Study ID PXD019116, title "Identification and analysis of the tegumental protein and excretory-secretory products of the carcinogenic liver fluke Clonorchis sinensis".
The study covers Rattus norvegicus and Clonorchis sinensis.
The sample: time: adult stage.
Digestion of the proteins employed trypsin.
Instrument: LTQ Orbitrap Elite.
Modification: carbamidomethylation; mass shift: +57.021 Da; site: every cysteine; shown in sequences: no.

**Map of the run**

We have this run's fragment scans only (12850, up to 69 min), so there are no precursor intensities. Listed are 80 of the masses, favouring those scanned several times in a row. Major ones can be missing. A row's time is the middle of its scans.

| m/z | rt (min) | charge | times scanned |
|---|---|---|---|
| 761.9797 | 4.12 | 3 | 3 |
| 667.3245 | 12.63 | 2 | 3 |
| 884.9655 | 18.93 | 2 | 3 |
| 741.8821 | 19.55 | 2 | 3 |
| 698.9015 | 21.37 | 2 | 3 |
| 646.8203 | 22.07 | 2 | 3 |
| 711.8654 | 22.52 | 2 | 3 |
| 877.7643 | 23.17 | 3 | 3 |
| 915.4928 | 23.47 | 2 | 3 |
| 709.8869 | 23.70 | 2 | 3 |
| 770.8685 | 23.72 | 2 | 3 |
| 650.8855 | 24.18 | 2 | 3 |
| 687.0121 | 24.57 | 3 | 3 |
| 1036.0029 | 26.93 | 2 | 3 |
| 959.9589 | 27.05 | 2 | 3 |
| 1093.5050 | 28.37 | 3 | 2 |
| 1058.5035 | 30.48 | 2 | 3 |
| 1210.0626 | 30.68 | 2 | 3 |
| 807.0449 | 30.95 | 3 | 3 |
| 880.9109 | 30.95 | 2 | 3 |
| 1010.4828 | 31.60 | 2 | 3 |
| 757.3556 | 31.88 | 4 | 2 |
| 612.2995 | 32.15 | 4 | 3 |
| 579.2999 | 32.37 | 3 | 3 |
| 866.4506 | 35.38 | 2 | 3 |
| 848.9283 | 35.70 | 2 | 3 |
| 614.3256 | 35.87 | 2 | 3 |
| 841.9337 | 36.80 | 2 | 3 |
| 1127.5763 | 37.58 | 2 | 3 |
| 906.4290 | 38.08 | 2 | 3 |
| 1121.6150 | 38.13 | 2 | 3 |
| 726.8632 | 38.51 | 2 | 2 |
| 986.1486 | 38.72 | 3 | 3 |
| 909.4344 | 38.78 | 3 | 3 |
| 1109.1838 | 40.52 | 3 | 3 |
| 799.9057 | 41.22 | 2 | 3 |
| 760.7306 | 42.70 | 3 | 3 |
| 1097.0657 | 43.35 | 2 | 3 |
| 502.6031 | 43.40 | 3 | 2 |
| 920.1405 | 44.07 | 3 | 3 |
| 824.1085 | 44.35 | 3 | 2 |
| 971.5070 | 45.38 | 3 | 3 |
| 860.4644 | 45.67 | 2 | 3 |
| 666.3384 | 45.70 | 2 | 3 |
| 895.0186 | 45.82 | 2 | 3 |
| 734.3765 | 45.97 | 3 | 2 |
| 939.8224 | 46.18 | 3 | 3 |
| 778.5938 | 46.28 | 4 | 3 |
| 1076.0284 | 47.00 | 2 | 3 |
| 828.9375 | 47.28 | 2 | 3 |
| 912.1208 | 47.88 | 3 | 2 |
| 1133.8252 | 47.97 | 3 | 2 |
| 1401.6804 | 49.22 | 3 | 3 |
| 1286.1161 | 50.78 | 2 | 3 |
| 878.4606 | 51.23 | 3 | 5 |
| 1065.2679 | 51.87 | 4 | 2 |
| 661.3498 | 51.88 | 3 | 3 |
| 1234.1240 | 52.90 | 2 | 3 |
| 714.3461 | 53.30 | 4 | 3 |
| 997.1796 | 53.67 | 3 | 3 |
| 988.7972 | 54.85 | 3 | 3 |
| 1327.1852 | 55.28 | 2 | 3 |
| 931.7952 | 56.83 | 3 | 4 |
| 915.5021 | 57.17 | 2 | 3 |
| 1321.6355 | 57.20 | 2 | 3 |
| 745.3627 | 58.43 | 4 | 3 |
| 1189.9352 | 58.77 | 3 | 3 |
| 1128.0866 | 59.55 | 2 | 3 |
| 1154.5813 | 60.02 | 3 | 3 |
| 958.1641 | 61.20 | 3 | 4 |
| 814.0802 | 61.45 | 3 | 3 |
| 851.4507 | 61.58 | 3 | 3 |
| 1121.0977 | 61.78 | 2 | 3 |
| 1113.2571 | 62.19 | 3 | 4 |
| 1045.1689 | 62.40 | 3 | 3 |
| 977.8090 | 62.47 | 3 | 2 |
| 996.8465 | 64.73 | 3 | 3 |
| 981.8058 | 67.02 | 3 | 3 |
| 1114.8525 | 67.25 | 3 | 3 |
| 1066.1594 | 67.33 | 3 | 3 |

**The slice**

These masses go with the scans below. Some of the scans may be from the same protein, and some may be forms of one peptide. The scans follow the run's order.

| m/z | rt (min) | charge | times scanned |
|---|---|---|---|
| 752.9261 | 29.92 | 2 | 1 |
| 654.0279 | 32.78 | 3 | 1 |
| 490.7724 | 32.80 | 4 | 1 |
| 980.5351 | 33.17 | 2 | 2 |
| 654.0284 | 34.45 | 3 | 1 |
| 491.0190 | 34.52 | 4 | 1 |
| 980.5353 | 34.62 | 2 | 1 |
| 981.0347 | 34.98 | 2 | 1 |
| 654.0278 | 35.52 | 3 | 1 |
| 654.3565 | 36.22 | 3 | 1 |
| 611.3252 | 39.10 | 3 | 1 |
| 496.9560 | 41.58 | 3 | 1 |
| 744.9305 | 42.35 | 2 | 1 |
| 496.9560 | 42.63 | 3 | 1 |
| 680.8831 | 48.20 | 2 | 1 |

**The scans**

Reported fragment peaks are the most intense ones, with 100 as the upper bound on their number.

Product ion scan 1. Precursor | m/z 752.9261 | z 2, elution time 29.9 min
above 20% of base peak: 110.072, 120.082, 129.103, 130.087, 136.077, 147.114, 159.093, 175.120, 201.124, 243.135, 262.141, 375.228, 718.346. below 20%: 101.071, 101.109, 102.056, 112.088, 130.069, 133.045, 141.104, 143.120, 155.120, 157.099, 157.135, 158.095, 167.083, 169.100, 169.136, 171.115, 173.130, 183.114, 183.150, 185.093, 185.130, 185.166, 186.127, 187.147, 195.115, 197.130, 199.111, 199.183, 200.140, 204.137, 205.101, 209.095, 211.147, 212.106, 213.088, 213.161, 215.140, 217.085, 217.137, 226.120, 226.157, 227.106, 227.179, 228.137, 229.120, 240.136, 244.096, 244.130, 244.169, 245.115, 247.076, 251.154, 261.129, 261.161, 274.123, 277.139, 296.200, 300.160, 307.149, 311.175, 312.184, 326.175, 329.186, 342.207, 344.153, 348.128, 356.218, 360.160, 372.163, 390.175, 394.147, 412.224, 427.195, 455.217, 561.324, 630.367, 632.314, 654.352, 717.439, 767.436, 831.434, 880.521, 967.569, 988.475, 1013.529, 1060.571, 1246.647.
What each peak is:
* 147.114 = y1
* 262.141 = y2
* 375.228 = y3
* 561.324 = y5
* 200.140 = b2
* 329.186 = b3
* 718.346 = b6
* 831.434 = b7
* 129.103 = y1-H2O
* 130.087 = y1-NH3
* 244.130 = y2-H2O
* 245.115 = y2-NH3
* 183.114 = b2-NH3
* 311.175 = b3-H2O
* 412.224 = b4-CH4SO
* 654.352 = b6-CH4SO
* 767.436 = b7-CH4SO
* 880.521 = b8-CH4SO
* 1013.529 = b9-H2O
* 101.109 = a1
* 348.128 = int AEM[Oxidation]
* 356.218 = int LEL
* 372.163 = int EM[Oxidation]L-H2O
* 390.175 = int EM[Oxidation]L
* 102.056 = imm. E
Best match: KAEM[Oxidation]LELLSVLDK
Confidence in the match: near certain, 99%
Source protein: Uncharacterized protein (CLF_104621, G7YNX5)

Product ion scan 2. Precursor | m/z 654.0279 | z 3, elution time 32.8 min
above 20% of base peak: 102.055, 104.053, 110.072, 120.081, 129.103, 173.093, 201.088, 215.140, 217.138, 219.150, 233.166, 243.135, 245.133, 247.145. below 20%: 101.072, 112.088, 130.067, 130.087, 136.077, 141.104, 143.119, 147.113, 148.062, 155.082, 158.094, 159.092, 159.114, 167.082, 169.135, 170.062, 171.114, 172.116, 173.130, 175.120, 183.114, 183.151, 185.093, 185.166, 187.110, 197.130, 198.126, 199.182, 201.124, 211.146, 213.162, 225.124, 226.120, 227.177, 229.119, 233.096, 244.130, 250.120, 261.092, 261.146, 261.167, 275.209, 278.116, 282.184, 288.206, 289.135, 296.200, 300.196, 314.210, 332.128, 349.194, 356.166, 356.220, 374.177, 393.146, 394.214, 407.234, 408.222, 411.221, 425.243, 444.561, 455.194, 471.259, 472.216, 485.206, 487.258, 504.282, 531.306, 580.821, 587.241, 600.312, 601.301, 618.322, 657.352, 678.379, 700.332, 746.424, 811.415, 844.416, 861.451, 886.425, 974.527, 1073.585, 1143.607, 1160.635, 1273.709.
What each peak is:
* 147.113 = y1
* 275.209 = y2
* 504.282 = y4
* 618.322 = y5
* 746.424 = y6
* 861.451 = y7
* 974.527 = y8
* 1073.585 = y9
* 1160.635 = y10
* 580.821 = y10^2
* 1273.709 = y11
* 201.088 = b2
* 332.128 = b3
* 129.103 = y1-H2O
* 130.087 = y1-NH3
* 187.110 = y3-NH3^2
* 487.258 = y4-NH3
* 244.130 = y4-NH3^2
* 600.312 = y5-H2O
* 601.301 = y5-NH3
* 844.416 = y7-NH3
* 1143.607 = y10-NH3
* 173.093 = a2
* 296.200 = int LLS-H2O
* 314.210 = int LLS
* 356.166 = int EML-H2O
* 356.220 = int LEL
* 374.177 = int EML
* 471.259 = int LDKN
* 472.216 = int DKNN
* 102.055 = imm. E
* 104.053 = imm. M
Best match: AEMLELLSVLDKNNDKK
Confidence in the match: near certain, 99%
Source protein: Uncharacterized protein (CLF_104621, G7YNX5)

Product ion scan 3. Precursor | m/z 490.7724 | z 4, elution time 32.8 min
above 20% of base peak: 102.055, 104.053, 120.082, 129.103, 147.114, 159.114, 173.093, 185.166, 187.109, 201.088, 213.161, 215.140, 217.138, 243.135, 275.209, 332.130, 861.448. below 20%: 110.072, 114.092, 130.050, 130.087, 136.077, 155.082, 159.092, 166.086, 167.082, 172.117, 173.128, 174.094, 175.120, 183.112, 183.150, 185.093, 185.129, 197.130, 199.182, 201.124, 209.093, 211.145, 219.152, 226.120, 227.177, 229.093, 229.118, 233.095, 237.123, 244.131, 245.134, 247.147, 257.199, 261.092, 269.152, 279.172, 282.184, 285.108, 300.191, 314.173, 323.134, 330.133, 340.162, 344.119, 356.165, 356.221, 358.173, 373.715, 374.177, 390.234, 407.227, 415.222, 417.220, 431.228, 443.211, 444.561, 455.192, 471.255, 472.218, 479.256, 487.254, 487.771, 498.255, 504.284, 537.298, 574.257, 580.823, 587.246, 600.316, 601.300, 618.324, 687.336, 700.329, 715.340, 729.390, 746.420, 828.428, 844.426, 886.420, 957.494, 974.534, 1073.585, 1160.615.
Same neutral mass as scan 2, in a different charge state and at about the same time. Shared peaks include scan 2's y1, y2, y4, y5, y6, y7, y8 and y10^2.
What each peak is:
* 147.114 = y1
* 275.209 = y2
* 390.234 = y3
* 504.284 = y4
* 618.324 = y5
* 746.420 = y6
* 373.715 = y6^2
* 861.448 = y7
* 431.228 = y7^2
* 974.534 = y8
* 487.771 = y8^2
* 537.298 = y9^2
* 580.823 = y10^2
* 201.088 = b2
* 332.130 = b3
* 574.257 = b5
* 687.336 = b6
* 129.103 = y1-H2O
* 130.087 = y1-NH3
* 257.199 = y2-H2O
* 187.109 = y3-NH3^2
* 487.254 = y4-NH3
* 244.131 = y4-NH3^2
* 600.316 = y5-H2O
* 601.300 = y5-NH3
* 729.390 = y6-NH3
* 844.426 = y7-NH3
* 479.256 = y8-NH3^2
* 173.093 = a2
* 282.184 = int LSV-H2O
* 300.191 = int LSV
* 344.119 = int NND
* 356.165 = int EML-H2O
* 356.221 = int LEL
* 358.173 = int DKN
* 374.177 = int EML
* 415.222 = int SVLD
* 471.255 = int LDKN
* 472.218 = int DKNN
* 102.055 = imm. E
* 104.053 = imm. M
* 174.094 = a2 M+1
Best match: AEMLELLSVLDKNNDKK
Confidence in the match: near certain, 99%
Source protein: Uncharacterized protein (CLF_104621, G7YNX5)

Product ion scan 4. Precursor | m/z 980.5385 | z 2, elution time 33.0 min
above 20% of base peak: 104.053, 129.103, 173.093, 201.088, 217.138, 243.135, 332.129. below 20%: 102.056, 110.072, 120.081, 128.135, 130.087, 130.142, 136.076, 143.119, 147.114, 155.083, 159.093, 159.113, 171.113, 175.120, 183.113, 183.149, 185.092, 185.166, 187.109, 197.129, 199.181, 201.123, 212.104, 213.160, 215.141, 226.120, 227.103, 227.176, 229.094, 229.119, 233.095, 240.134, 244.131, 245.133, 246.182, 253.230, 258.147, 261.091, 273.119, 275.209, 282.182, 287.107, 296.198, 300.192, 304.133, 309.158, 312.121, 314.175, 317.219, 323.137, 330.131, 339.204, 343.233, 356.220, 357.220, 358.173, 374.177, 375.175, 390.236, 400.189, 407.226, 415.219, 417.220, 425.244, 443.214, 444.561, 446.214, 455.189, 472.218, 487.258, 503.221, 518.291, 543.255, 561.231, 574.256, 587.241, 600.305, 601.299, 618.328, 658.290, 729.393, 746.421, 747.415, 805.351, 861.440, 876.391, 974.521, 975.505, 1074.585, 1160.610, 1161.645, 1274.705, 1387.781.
Same neutral mass as scan 2, at another charge and at about the same time. Recurring here: that scan's b2, b3, y1, y2, y5, y6, y7 and y8.
What each peak is:
* 147.114 = y1
* 275.209 = y2
* 390.236 = y3
* 618.328 = y5
* 746.421 = y6
* 861.440 = y7
* 974.521 = y8
* 201.088 = b2
* 332.129 = b3
* 574.256 = b5
* 129.103 = y1-H2O
* 130.087 = y1-NH3
* 487.258 = y4-NH3
* 600.305 = y5-H2O
* 601.299 = y5-NH3
* 729.393 = y6-NH3
* 173.093 = a2
* 304.133 = a3
* 282.182 = int LSV-H2O
* 300.192 = int LSV
* 356.220 = int LEL
* 358.173 = int DKN
* 374.177 = int EML
* 415.219 = int SVLD
* 472.218 = int DKNN
* 503.221 = int EMLE
* 102.056 = imm. E
* 104.053 = imm. M
Best match: AEMLELLSVLDKNNDKK
Confidence in the match: near certain, 99%
Source protein: Uncharacterized protein (CLF_104621, G7YNX5)

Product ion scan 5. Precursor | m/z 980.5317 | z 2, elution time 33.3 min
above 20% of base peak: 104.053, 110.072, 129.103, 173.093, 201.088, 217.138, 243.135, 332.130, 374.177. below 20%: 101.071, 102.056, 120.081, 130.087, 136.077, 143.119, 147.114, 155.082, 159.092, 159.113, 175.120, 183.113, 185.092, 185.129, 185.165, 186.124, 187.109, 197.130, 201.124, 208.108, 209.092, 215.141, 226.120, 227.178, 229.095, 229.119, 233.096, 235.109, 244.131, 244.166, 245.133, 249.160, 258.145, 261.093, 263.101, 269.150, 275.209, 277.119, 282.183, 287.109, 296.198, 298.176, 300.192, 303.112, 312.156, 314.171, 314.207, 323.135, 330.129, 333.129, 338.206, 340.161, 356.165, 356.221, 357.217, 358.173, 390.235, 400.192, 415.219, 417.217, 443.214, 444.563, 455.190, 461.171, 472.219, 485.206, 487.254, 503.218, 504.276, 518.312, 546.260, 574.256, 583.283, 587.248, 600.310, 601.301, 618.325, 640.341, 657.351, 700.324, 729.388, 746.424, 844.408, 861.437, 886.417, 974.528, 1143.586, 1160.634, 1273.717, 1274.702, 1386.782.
Same neutral mass as scan 3, in a different charge state. The peaks in common include scan 3's y1, y2, y3, y4, y5, y6, y7 and y8.
What each peak is:
* 147.114 = y1
* 275.209 = y2
* 390.235 = y3
* 504.276 = y4
* 618.325 = y5
* 746.424 = y6
* 861.437 = y7
* 974.528 = y8
* 1160.634 = y10
* 1273.717 = y11
* 1386.782 = y12
* 201.088 = b2
* 332.130 = b3
* 574.256 = b5
* 129.103 = y1-H2O
* 130.087 = y1-NH3
* 487.254 = y4-NH3
* 600.310 = y5-H2O
* 601.301 = y5-NH3
* 729.388 = y6-NH3
* 844.408 = y7-NH3
* 173.093 = a2
* 546.260 = a5
* 282.183 = int LSV-H2O
* 296.198 = int LLS-H2O
* 300.192 = int LSV
* 314.207 = int LLS
* 338.206 = int LEL-H2O
* 356.165 = int EML-H2O
* 356.221 = int LEL
* 357.217 = int LDK
* 358.173 = int DKN
* 374.177 = int EML
* 415.219 = int SVLD
* 472.219 = int DKNN
* 503.218 = int EMLE
* 102.056 = imm. E
* 104.053 = imm. M
Best match: AEMLELLSVLDKNNDKK
Confidence in the match: near certain, 99%
Source protein: Uncharacterized protein (CLF_104621, G7YNX5)

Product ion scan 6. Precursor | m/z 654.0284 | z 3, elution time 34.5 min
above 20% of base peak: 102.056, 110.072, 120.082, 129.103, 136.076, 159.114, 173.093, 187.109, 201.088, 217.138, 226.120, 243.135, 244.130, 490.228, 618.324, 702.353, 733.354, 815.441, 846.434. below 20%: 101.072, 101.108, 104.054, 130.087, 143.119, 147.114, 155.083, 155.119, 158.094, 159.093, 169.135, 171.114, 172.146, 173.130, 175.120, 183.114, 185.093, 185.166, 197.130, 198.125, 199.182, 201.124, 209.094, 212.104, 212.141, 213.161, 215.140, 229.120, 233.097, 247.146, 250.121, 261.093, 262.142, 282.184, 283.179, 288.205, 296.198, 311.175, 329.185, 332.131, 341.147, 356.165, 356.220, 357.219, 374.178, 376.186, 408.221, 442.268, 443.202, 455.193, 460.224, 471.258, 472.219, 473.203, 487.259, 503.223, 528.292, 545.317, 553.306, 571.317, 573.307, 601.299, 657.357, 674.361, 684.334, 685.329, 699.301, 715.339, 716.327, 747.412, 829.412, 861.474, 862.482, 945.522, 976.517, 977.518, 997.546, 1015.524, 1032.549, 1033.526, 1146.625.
Relative to scan 1, the neutral mass is about 455.23 Da heavier. The peaks in common include that scan's b3, y1 and y2.
What each peak is:
* 147.114 = y1
* 262.142 = y2
* 376.186 = y3
* 490.228 = y4
* 618.324 = y5
* 733.354 = y6
* 846.434 = y7
* 945.522 = y8
* 1032.549 = y9
* 329.185 = b3
* 460.224 = b4
* 573.307 = b5
* 702.353 = b6
* 815.441 = b7
* 408.221 = b7^2
* 129.103 = y1-H2O
* 130.087 = y1-NH3
* 244.130 = y2-H2O
* 472.219 = y4-H2O
* 473.203 = y4-NH3
* 601.299 = y5-NH3
* 715.339 = y6-H2O
* 716.327 = y6-NH3
* 829.412 = y7-NH3
* 1015.524 = y9-NH3
* 183.114 = b2-NH3
* 311.175 = b3-H2O
* 443.202 = b4-NH3
* 684.334 = b6-H2O
* 685.329 = b6-NH3
* 997.546 = b9-H2O
* 101.108 = a1
* 172.146 = a2
* 545.317 = a5
* 674.361 = a6
* 332.131 = int AEM
* 356.165 = int EML-H2O
* 356.220 = int LEL
* 374.178 = int EML
* 471.258 = int LDKN
* 487.259 = int MLEL
* 503.223 = int EMLE
* 102.056 = imm. E
* 104.054 = imm. M
Best match: KAEMLELLSVLDKNNDK
Confidence in the match: near certain, 99%
Source protein: Uncharacterized protein (CLF_104621, G7YNX5)

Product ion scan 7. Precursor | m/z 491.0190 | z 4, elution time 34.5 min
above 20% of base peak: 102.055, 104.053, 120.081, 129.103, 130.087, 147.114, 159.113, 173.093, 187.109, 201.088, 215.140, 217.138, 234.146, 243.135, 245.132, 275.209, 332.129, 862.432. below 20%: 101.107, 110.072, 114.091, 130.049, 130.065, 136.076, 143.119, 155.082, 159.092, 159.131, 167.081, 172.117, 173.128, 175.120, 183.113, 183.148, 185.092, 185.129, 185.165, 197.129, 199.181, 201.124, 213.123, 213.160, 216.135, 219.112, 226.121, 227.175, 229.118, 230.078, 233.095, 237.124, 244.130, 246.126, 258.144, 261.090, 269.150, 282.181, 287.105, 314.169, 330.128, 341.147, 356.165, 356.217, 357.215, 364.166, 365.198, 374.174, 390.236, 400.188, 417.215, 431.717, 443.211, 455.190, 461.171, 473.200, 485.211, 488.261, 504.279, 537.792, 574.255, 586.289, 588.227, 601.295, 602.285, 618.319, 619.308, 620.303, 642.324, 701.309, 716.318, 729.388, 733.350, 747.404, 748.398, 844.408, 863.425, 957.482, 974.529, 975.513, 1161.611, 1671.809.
Compared with scan 4, this peptide measures about 0.98 Da heavier. The peaks in common include that scan's b2, b3, b5, y1, y2 and y3. Shifted by that mass: scan 4's y5 to 619.308, y6 to 747.404, y7 to 862.432, y8 to 975.513.
What each peak is:
* 147.114 = y1
* 275.209 = y2
* 390.236 = y3
* 504.279 = y4
* 619.308 = y5
* 747.404 = y6
* 862.432 = y7
* 431.717 = y7^2
* 975.513 = y8
* 488.261 = y8^2
* 537.792 = y9^2
* 1161.611 = y10
* 201.088 = b2
* 332.129 = b3
* 574.255 = b5
* 729.388 = b13^2
* 129.103 = y1-H2O
* 130.087 = y1-NH3
* 187.109 = y3-NH3^2
* 244.130 = y4-NH3^2
* 601.295 = y5-H2O
* 602.285 = y5-NH3
* 365.198 = y6-H2O^2
* 173.093 = a2
* 356.165 = int EML-H2O
* 356.217 = int LEL
* 357.215 = int LDK
* 374.174 = int EML
* 473.200 = int DKN[Deamidated]N
* 101.107 = imm. K
* 102.055 = imm. E
* 104.053 = imm. M
Best match: AEMLELLSVLDKN[Deamidated]NDKK
Confidence in the match: very likely, 90%
Close rivals: AEMLELLSVLDKNN[Deamidated]DKK (long shot, 10%)
Source protein: Uncharacterized protein (CLF_104621, G7YNX5)

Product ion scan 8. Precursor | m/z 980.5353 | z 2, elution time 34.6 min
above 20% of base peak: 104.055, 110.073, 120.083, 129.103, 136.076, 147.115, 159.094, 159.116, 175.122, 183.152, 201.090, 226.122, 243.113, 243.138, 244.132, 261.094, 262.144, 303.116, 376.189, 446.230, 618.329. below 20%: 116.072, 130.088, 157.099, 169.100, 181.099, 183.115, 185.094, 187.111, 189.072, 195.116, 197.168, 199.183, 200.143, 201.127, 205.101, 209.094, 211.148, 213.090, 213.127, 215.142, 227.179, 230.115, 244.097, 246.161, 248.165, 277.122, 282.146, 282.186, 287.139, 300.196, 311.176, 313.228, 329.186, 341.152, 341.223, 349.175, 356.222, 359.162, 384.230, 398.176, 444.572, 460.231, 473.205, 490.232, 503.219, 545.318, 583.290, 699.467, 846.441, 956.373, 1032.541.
The same neutral mass as scan 6, at another charge and at about the same time. The peaks in common include scan 6's b4, y1, y2, y3, y4, y5, y7 and y9.
What each peak is:
* 147.115 = y1
* 262.144 = y2
* 376.189 = y3
* 490.232 = y4
* 618.329 = y5
* 846.441 = y7
* 1032.541 = y9
* 200.143 = b2
* 329.186 = b3
* 460.231 = b4
* 129.103 = y1-H2O
* 130.088 = y1-NH3
* 244.132 = y2-H2O
* 359.162 = y3-NH3
* 473.205 = y4-NH3
* 183.115 = b2-NH3
* 311.176 = b3-H2O
* 282.186 = int LSV-H2O
* 300.196 = int LSV
* 356.222 = int LEL
* 104.055 = imm. M
Best match: KAEMLELLSVLDKNNDK
Confidence in the match: near certain, 99%
Source protein: Uncharacterized protein (CLF_104621, G7YNX5)

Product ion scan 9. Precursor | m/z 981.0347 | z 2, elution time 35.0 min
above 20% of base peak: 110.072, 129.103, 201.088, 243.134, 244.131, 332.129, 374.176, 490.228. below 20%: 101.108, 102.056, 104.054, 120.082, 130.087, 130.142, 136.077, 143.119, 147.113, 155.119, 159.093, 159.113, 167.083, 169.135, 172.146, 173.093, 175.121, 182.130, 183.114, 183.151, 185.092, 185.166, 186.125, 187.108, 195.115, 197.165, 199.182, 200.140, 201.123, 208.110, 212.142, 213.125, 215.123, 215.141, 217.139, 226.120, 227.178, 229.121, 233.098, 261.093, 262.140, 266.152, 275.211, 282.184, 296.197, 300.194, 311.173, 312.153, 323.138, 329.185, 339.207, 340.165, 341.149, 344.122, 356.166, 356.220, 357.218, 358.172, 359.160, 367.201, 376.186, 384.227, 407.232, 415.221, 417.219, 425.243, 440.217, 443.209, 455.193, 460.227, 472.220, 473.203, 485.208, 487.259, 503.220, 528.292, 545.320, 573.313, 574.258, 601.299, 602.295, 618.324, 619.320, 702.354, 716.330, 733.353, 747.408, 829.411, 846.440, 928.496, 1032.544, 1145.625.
What each peak is:
* 147.113 = y1
* 262.140 = y2
* 376.186 = y3
* 490.228 = y4
* 618.324 = y5
* 733.353 = y6
* 846.440 = y7
* 1032.544 = y9
* 1145.625 = y10
* 200.140 = b2
* 329.185 = b3
* 460.227 = b4
* 573.313 = b5
* 702.354 = b6
* 129.103 = y1-H2O
* 130.087 = y1-NH3
* 244.131 = y2-H2O
* 358.172 = y3-H2O
* 359.160 = y3-NH3
* 472.220 = y4-H2O
* 473.203 = y4-NH3
* 601.299 = y5-NH3
* 716.330 = y6-NH3
* 829.411 = y7-NH3
* 182.130 = b2-H2O
* 183.114 = b2-NH3
* 311.173 = b3-H2O
* 312.153 = b3-NH3
* 101.108 = a1
* 172.146 = a2
* 545.320 = a5
* 282.184 = int LSV-H2O
* 300.194 = int LSV
* 332.129 = int AEM
* 344.122 = int NND
* 356.166 = int EML-H2O
* 356.220 = int LEL
* 357.218 = int LDK
* 374.176 = int EML
* 415.221 = int SVLD
* 487.259 = int MLEL
* 503.220 = int EMLE
* 102.056 = imm. E
* 104.054 = imm. M
Best match: KAEMLELLSVLDKNNDK picked at isotope +1
Confidence in the match: near certain, 99%
Source protein: Uncharacterized protein (CLF_104621, G7YNX5)

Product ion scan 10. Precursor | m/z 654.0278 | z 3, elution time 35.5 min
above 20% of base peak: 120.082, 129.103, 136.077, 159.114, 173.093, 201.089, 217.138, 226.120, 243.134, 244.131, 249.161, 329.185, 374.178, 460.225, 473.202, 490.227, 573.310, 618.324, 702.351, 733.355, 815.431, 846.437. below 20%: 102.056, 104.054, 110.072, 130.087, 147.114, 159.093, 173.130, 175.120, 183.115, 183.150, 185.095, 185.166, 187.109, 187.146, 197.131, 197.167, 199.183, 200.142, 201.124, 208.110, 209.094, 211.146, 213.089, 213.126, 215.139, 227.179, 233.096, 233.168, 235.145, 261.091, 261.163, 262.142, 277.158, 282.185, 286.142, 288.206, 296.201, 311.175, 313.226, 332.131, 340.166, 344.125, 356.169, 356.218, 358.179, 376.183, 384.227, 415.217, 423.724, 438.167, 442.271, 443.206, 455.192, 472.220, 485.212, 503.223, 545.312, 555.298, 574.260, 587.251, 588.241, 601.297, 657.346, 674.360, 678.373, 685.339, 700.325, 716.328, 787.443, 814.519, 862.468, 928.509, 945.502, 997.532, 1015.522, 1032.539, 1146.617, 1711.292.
The same precursor as scan 6. Shared peaks include scan 6's y2, y3, y4, y5, y6, y7, y8 and y9.
What each peak is:
* 147.114 = y1
* 262.142 = y2
* 376.183 = y3
* 490.227 = y4
* 618.324 = y5
* 733.355 = y6
* 846.437 = y7
* 423.724 = y7^2
* 945.502 = y8
* 1032.539 = y9
* 200.142 = b2
* 329.185 = b3
* 460.225 = b4
* 573.310 = b5
* 702.351 = b6
* 815.431 = b7
* 928.509 = b8
* 129.103 = y1-H2O
* 130.087 = y1-NH3
* 244.131 = y2-H2O
* 358.179 = y3-H2O
* 472.220 = y4-H2O
* 473.202 = y4-NH3
* 601.297 = y5-NH3
* 716.328 = y6-NH3
* 415.217 = y7-NH3^2
* 1015.522 = y9-NH3
* 183.115 = b2-NH3
* 311.175 = b3-H2O
* 443.206 = b4-NH3
* 555.298 = b5-H2O
* 685.339 = b6-NH3
* 997.532 = b9-H2O
* 545.312 = a5
* 674.360 = a6
* 787.443 = a7
* 332.131 = int AEM
* 344.125 = int NND
* 356.218 = int LEL
* 374.178 = int EML
* 503.223 = int EMLE
* 102.056 = imm. E
* 104.054 = imm. M
Best match: KAEMLELLSVLDKNNDK
Confidence in the match: near certain, 99%
Source protein: Uncharacterized protein (CLF_104621, G7YNX5)

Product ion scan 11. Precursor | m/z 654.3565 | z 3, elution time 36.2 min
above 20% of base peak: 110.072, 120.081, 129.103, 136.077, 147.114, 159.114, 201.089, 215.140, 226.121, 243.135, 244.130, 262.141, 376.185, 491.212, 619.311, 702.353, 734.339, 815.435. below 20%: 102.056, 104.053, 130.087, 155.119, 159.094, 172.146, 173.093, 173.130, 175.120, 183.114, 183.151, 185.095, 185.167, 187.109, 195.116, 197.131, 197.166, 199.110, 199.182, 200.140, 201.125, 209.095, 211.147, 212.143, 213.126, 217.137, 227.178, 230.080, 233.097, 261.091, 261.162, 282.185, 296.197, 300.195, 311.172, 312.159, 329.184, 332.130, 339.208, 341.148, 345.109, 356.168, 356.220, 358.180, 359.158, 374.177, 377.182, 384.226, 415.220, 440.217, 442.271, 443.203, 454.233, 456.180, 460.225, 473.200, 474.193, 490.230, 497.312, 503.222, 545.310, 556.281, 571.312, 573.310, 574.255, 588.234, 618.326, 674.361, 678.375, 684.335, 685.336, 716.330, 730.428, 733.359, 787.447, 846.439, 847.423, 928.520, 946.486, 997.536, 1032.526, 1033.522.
Compared with scan 6, the neutral mass is about 0.98 Da heavier. The peaks in common include that scan's b3, b4, b5, b6, b7, y1, y2 and y3. Moved by the same mass: scan 6's y4 to 491.212, y5 to 619.311, y6 to 734.339, y7 to 847.423, y8 to 946.486.
What each peak is:
* 147.114 = y1
* 262.141 = y2
* 376.185 = y3
* 491.212 = y4
* 619.311 = y5
* 734.339 = y6
* 847.423 = y7
* 946.486 = y8
* 1033.522 = y9
* 200.140 = b2
* 329.184 = b3
* 460.225 = b4
* 573.310 = b5
* 702.353 = b6
* 815.435 = b7
* 928.520 = b8
* 129.103 = y1-H2O
* 130.087 = y1-NH3
* 244.130 = y2-H2O
* 359.158 = y3-NH3
* 473.200 = y4-H2O
* 716.330 = y6-H2O
* 183.114 = b2-NH3
* 311.172 = b3-H2O
* 312.159 = b3-NH3
* 443.203 = b4-NH3
* 556.281 = b5-NH3
* 997.536 = b9-H2O
* 172.146 = a2
* 674.361 = a6
* 787.447 = a7
* 282.185 = int LSV-H2O
* 300.195 = int LSV
* 332.130 = int AEM
* 345.109 = int N[Deamidated]ND
* 356.168 = int EML-H2O
* 356.220 = int LEL
* 374.177 = int EML
* 415.220 = int SVLD
* 503.222 = int EMLE
* 102.056 = imm. E
* 104.053 = imm. M
Best match: KAEMLELLSVLDKN[Deamidated]NDK
Confidence in the match: very likely, 85%
Close rivals: KAEMLELLSVLDKNN[Deamidated]DK (long shot, 10%)
Source protein: Uncharacterized protein (CLF_104621, G7YNX5)

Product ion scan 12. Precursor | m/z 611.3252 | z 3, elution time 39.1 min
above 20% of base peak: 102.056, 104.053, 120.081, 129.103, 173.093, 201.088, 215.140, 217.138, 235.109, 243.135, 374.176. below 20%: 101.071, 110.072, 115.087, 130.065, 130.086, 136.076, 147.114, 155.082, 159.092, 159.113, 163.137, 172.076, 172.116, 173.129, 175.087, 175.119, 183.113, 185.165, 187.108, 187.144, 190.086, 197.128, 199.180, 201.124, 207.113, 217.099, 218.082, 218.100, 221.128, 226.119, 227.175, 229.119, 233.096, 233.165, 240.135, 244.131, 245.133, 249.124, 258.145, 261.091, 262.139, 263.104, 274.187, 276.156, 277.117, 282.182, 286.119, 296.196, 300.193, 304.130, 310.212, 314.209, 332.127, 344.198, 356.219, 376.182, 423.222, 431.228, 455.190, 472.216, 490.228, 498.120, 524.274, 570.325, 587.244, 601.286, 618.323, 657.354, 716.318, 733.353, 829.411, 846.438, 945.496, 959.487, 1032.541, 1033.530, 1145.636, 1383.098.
Against scan 5, the neutral mass is about 128.10 Da lighter. Recurring here: that scan's b2, b3 and y1. Shifted by that mass: that scan's y3 to 262.139 (y2 here), y4 to 376.182 (y3 here), y5 to 490.228 (y4 here), y6 to 618.323 (y5 here), y7 to 733.353 (y6 here).
What each peak is:
* 147.114 = y1
* 262.139 = y2
* 376.182 = y3
* 490.228 = y4
* 618.323 = y5
* 733.353 = y6
* 846.438 = y7
* 945.496 = y8
* 1032.541 = y9
* 1145.636 = y10
* 201.088 = b2
* 332.127 = b3
* 129.103 = y1-H2O
* 130.086 = y1-NH3
* 244.131 = y2-H2O
* 472.216 = y4-H2O
* 601.286 = y5-NH3
* 716.318 = y6-NH3
* 829.411 = y7-NH3
* 173.093 = a2
* 304.130 = a3
* 282.182 = int LSV-H2O
* 300.193 = int LSV
* 314.209 = int LLS
* 356.219 = int LEL
* 374.176 = int EML
* 102.056 = imm. E
* 104.053 = imm. M
Best match: AEMLELLSVLDKNNDK
Confidence in the match: near certain, 99%
Source protein: Uncharacterized protein (CLF_104621, G7YNX5)

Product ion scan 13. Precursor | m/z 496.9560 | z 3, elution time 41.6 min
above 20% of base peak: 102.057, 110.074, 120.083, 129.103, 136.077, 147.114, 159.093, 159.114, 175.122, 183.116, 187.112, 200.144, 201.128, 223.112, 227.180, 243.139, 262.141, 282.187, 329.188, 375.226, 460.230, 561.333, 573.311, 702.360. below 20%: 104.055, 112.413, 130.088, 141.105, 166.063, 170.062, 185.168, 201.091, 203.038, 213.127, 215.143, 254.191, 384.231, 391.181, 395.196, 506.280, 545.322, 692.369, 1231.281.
Against scan 1, this peptide measures about 15.99 Da lighter. Shared peaks include that scan's b2, b3, y1, y2, y3 and y5. Moved by the same mass: that scan's b6 to 702.360.
What each peak is:
* 147.114 = y1
* 262.141 = y2
* 375.226 = y3
* 561.333 = y5
* 200.144 = b2
* 329.188 = b3
* 460.230 = b4
* 573.311 = b5
* 702.360 = b6
* 129.103 = y1-H2O
* 130.088 = y1-NH3
* 183.116 = b2-NH3
* 545.322 = a5
* 102.057 = imm. E
* 104.055 = imm. M
Best match: KAEMLELLSVLDK
Confidence in the match: near certain, 99%
Source protein: Uncharacterized protein (CLF_104621, G7YNX5)

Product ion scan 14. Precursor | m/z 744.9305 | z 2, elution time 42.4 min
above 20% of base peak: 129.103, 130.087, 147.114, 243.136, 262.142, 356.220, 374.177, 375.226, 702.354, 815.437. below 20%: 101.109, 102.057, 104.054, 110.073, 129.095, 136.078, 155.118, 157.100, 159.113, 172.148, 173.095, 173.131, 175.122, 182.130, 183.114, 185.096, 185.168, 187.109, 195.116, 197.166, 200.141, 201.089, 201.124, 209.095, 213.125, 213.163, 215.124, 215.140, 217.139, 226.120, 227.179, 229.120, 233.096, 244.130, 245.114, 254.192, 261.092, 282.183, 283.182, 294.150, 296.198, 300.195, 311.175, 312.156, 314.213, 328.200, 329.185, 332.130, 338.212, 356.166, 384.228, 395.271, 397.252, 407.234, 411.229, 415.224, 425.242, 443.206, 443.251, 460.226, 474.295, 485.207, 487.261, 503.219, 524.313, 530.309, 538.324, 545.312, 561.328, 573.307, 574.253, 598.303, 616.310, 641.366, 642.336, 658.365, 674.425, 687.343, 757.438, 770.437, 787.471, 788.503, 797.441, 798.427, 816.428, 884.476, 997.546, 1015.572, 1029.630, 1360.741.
The same neutral mass as scan 13, in a different charge state. The peaks in common include scan 13's b3, b4, b5, b6, y1, y2, y3 and y5.
What each peak is:
* 147.114 = y1
* 262.142 = y2
* 375.226 = y3
* 474.295 = y4
* 561.328 = y5
* 1029.630 = y9
* 1360.741 = y12
* 200.141 = b2
* 329.185 = b3
* 460.226 = b4
* 573.307 = b5
* 702.354 = b6
* 815.437 = b7
* 129.103 = y1-H2O
* 130.087 = y1-NH3
* 244.130 = y2-H2O
* 245.114 = y2-NH3
* 182.130 = b2-H2O
* 183.114 = b2-NH3
* 311.175 = b3-H2O
* 312.156 = b3-NH3
* 997.546 = b9-H2O
* 101.109 = a1
* 172.148 = a2
* 545.312 = a5
* 282.183 = int LSV-H2O
* 300.195 = int LSV
* 332.130 = int AEM
* 338.212 = int LEL-H2O
* 356.166 = int EML-H2O
* 356.220 = int LEL
* 374.177 = int EML
* 415.224 = int SVLD
* 443.251 = int ELLS
* 487.261 = int MLEL
* 503.219 = int EMLE
* 102.057 = imm. E
* 104.054 = imm. M
Best match: KAEMLELLSVLDK
Confidence in the match: near certain, 99%
Source protein: Uncharacterized protein (CLF_104621, G7YNX5)

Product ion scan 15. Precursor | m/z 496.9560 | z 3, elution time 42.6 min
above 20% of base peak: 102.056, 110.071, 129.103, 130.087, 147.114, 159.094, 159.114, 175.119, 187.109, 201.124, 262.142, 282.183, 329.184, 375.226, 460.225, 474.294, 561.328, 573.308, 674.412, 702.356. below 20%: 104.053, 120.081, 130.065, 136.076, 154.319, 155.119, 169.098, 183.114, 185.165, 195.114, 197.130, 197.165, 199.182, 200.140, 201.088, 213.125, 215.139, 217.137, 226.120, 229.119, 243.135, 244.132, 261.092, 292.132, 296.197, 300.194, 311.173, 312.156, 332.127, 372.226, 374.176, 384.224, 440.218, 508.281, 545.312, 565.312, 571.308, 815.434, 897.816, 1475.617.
Same precursor as scan 13. The peaks in common include that scan's b3, b4, b5, b6, y1, y2, y3 and y5.
What each peak is:
* 147.114 = y1
* 262.142 = y2
* 375.226 = y3
* 474.294 = y4
* 561.328 = y5
* 674.412 = y6
* 200.140 = b2
* 329.184 = b3
* 460.225 = b4
* 573.308 = b5
* 702.356 = b6
* 815.434 = b7
* 508.281 = b9^2
* 129.103 = y1-H2O
* 130.087 = y1-NH3
* 244.132 = y2-H2O
* 183.114 = b2-NH3
* 311.173 = b3-H2O
* 312.156 = b3-NH3
* 545.312 = a5
* 159.114 = int SV-CO
* 169.098 = int SV-H2O
* 187.109 = int SV
* 201.088 = int AE
* 201.124 = int LS
* 215.139 = int LE-CO
* 229.119 = int LD
* 243.135 = int LE
* 261.092 = int EM
* 282.183 = int LSV-H2O
* 300.194 = int LSV
* 332.127 = int AEM
* 374.176 = int EML
* 102.056 = imm. E
* 104.053 = imm. M
Best match: KAEMLELLSVLDK
Confidence in the match: near certain, 99%
Source protein: Uncharacterized protein (CLF_104621, G7YNX5)

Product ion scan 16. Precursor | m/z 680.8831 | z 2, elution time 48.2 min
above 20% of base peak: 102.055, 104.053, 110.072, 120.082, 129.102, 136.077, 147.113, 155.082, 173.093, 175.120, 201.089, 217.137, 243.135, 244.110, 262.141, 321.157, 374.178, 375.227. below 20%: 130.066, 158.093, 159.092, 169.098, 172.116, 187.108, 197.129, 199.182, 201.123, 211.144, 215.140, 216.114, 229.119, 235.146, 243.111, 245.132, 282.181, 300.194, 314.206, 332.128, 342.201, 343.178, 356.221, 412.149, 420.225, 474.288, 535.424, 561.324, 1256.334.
Relative to scan 13, this peptide measures about 128.09 Da lighter. Shared peaks include scan 13's y1, y2, y3 and y5. Moved by the same mass: scan 13's b3 to 201.089 (b2 here), b4 to 332.128 (b3 here).
What each peak is:
* 147.113 = y1
* 262.141 = y2
* 375.227 = y3
* 474.288 = y4
* 561.324 = y5
* 201.089 = b2
* 332.128 = b3
* 129.102 = y1-H2O
* 173.093 = a2
* 282.181 = int LSV-H2O
* 300.194 = int LSV
* 314.206 = int LLS
* 356.221 = int LEL
* 374.178 = int EML
* 102.055 = imm. E
* 104.053 = imm. M
Best match: AEMLELLSVLDK
Confidence in the match: very likely, 95%
Source protein: Uncharacterized protein (CLF_104621, G7YNX5)

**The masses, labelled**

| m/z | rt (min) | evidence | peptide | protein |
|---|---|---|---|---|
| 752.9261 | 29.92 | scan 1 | KAEM[Oxidation]LELLSVLDK | Uncharacterized protein (G7YNX5) |
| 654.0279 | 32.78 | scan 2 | AEMLELLSVLDKNNDKK | Uncharacterized protein (G7YNX5) |
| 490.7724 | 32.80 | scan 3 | AEMLELLSVLDKNNDKK | Uncharacterized protein (G7YNX5) |
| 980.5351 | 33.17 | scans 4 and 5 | AEMLELLSVLDKNNDKK | Uncharacterized protein (G7YNX5) |
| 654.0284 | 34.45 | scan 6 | KAEMLELLSVLDKNNDK | Uncharacterized protein (G7YNX5) |
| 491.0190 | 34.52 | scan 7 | AEMLELLSVLDKN[Deamidated]NDKK (site uncertain) | Uncharacterized protein (G7YNX5) |
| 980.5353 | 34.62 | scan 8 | KAEMLELLSVLDKNNDK | Uncharacterized protein (G7YNX5) |
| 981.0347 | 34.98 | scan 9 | KAEMLELLSVLDKNNDK picked at isotope +1 | Uncharacterized protein (G7YNX5) |
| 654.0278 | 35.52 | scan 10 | KAEMLELLSVLDKNNDK | Uncharacterized protein (G7YNX5) |
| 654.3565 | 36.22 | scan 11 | KAEMLELLSVLDKN[Deamidated]NDK (site uncertain) | Uncharacterized protein (G7YNX5) |
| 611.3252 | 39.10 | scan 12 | AEMLELLSVLDKNNDK | Uncharacterized protein (G7YNX5) |
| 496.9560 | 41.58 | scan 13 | KAEMLELLSVLDK | Uncharacterized protein (G7YNX5) |
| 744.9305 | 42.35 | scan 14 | KAEMLELLSVLDK | Uncharacterized protein (G7YNX5) |
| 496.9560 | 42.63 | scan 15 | KAEMLELLSVLDK | Uncharacterized protein (G7YNX5) |
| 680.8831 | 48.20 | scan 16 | AEMLELLSVLDK | Uncharacterized protein (G7YNX5) |

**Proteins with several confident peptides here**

- Scans 1, 2, 3, 4, 5, 6, 7, 8, 9, 10, 11, 12, 13, 14, 15 and 16: 5 peptides of Uncharacterized protein (CLF_104621, G7YNX5). These scans cover residues 7-24 of its 74 residues.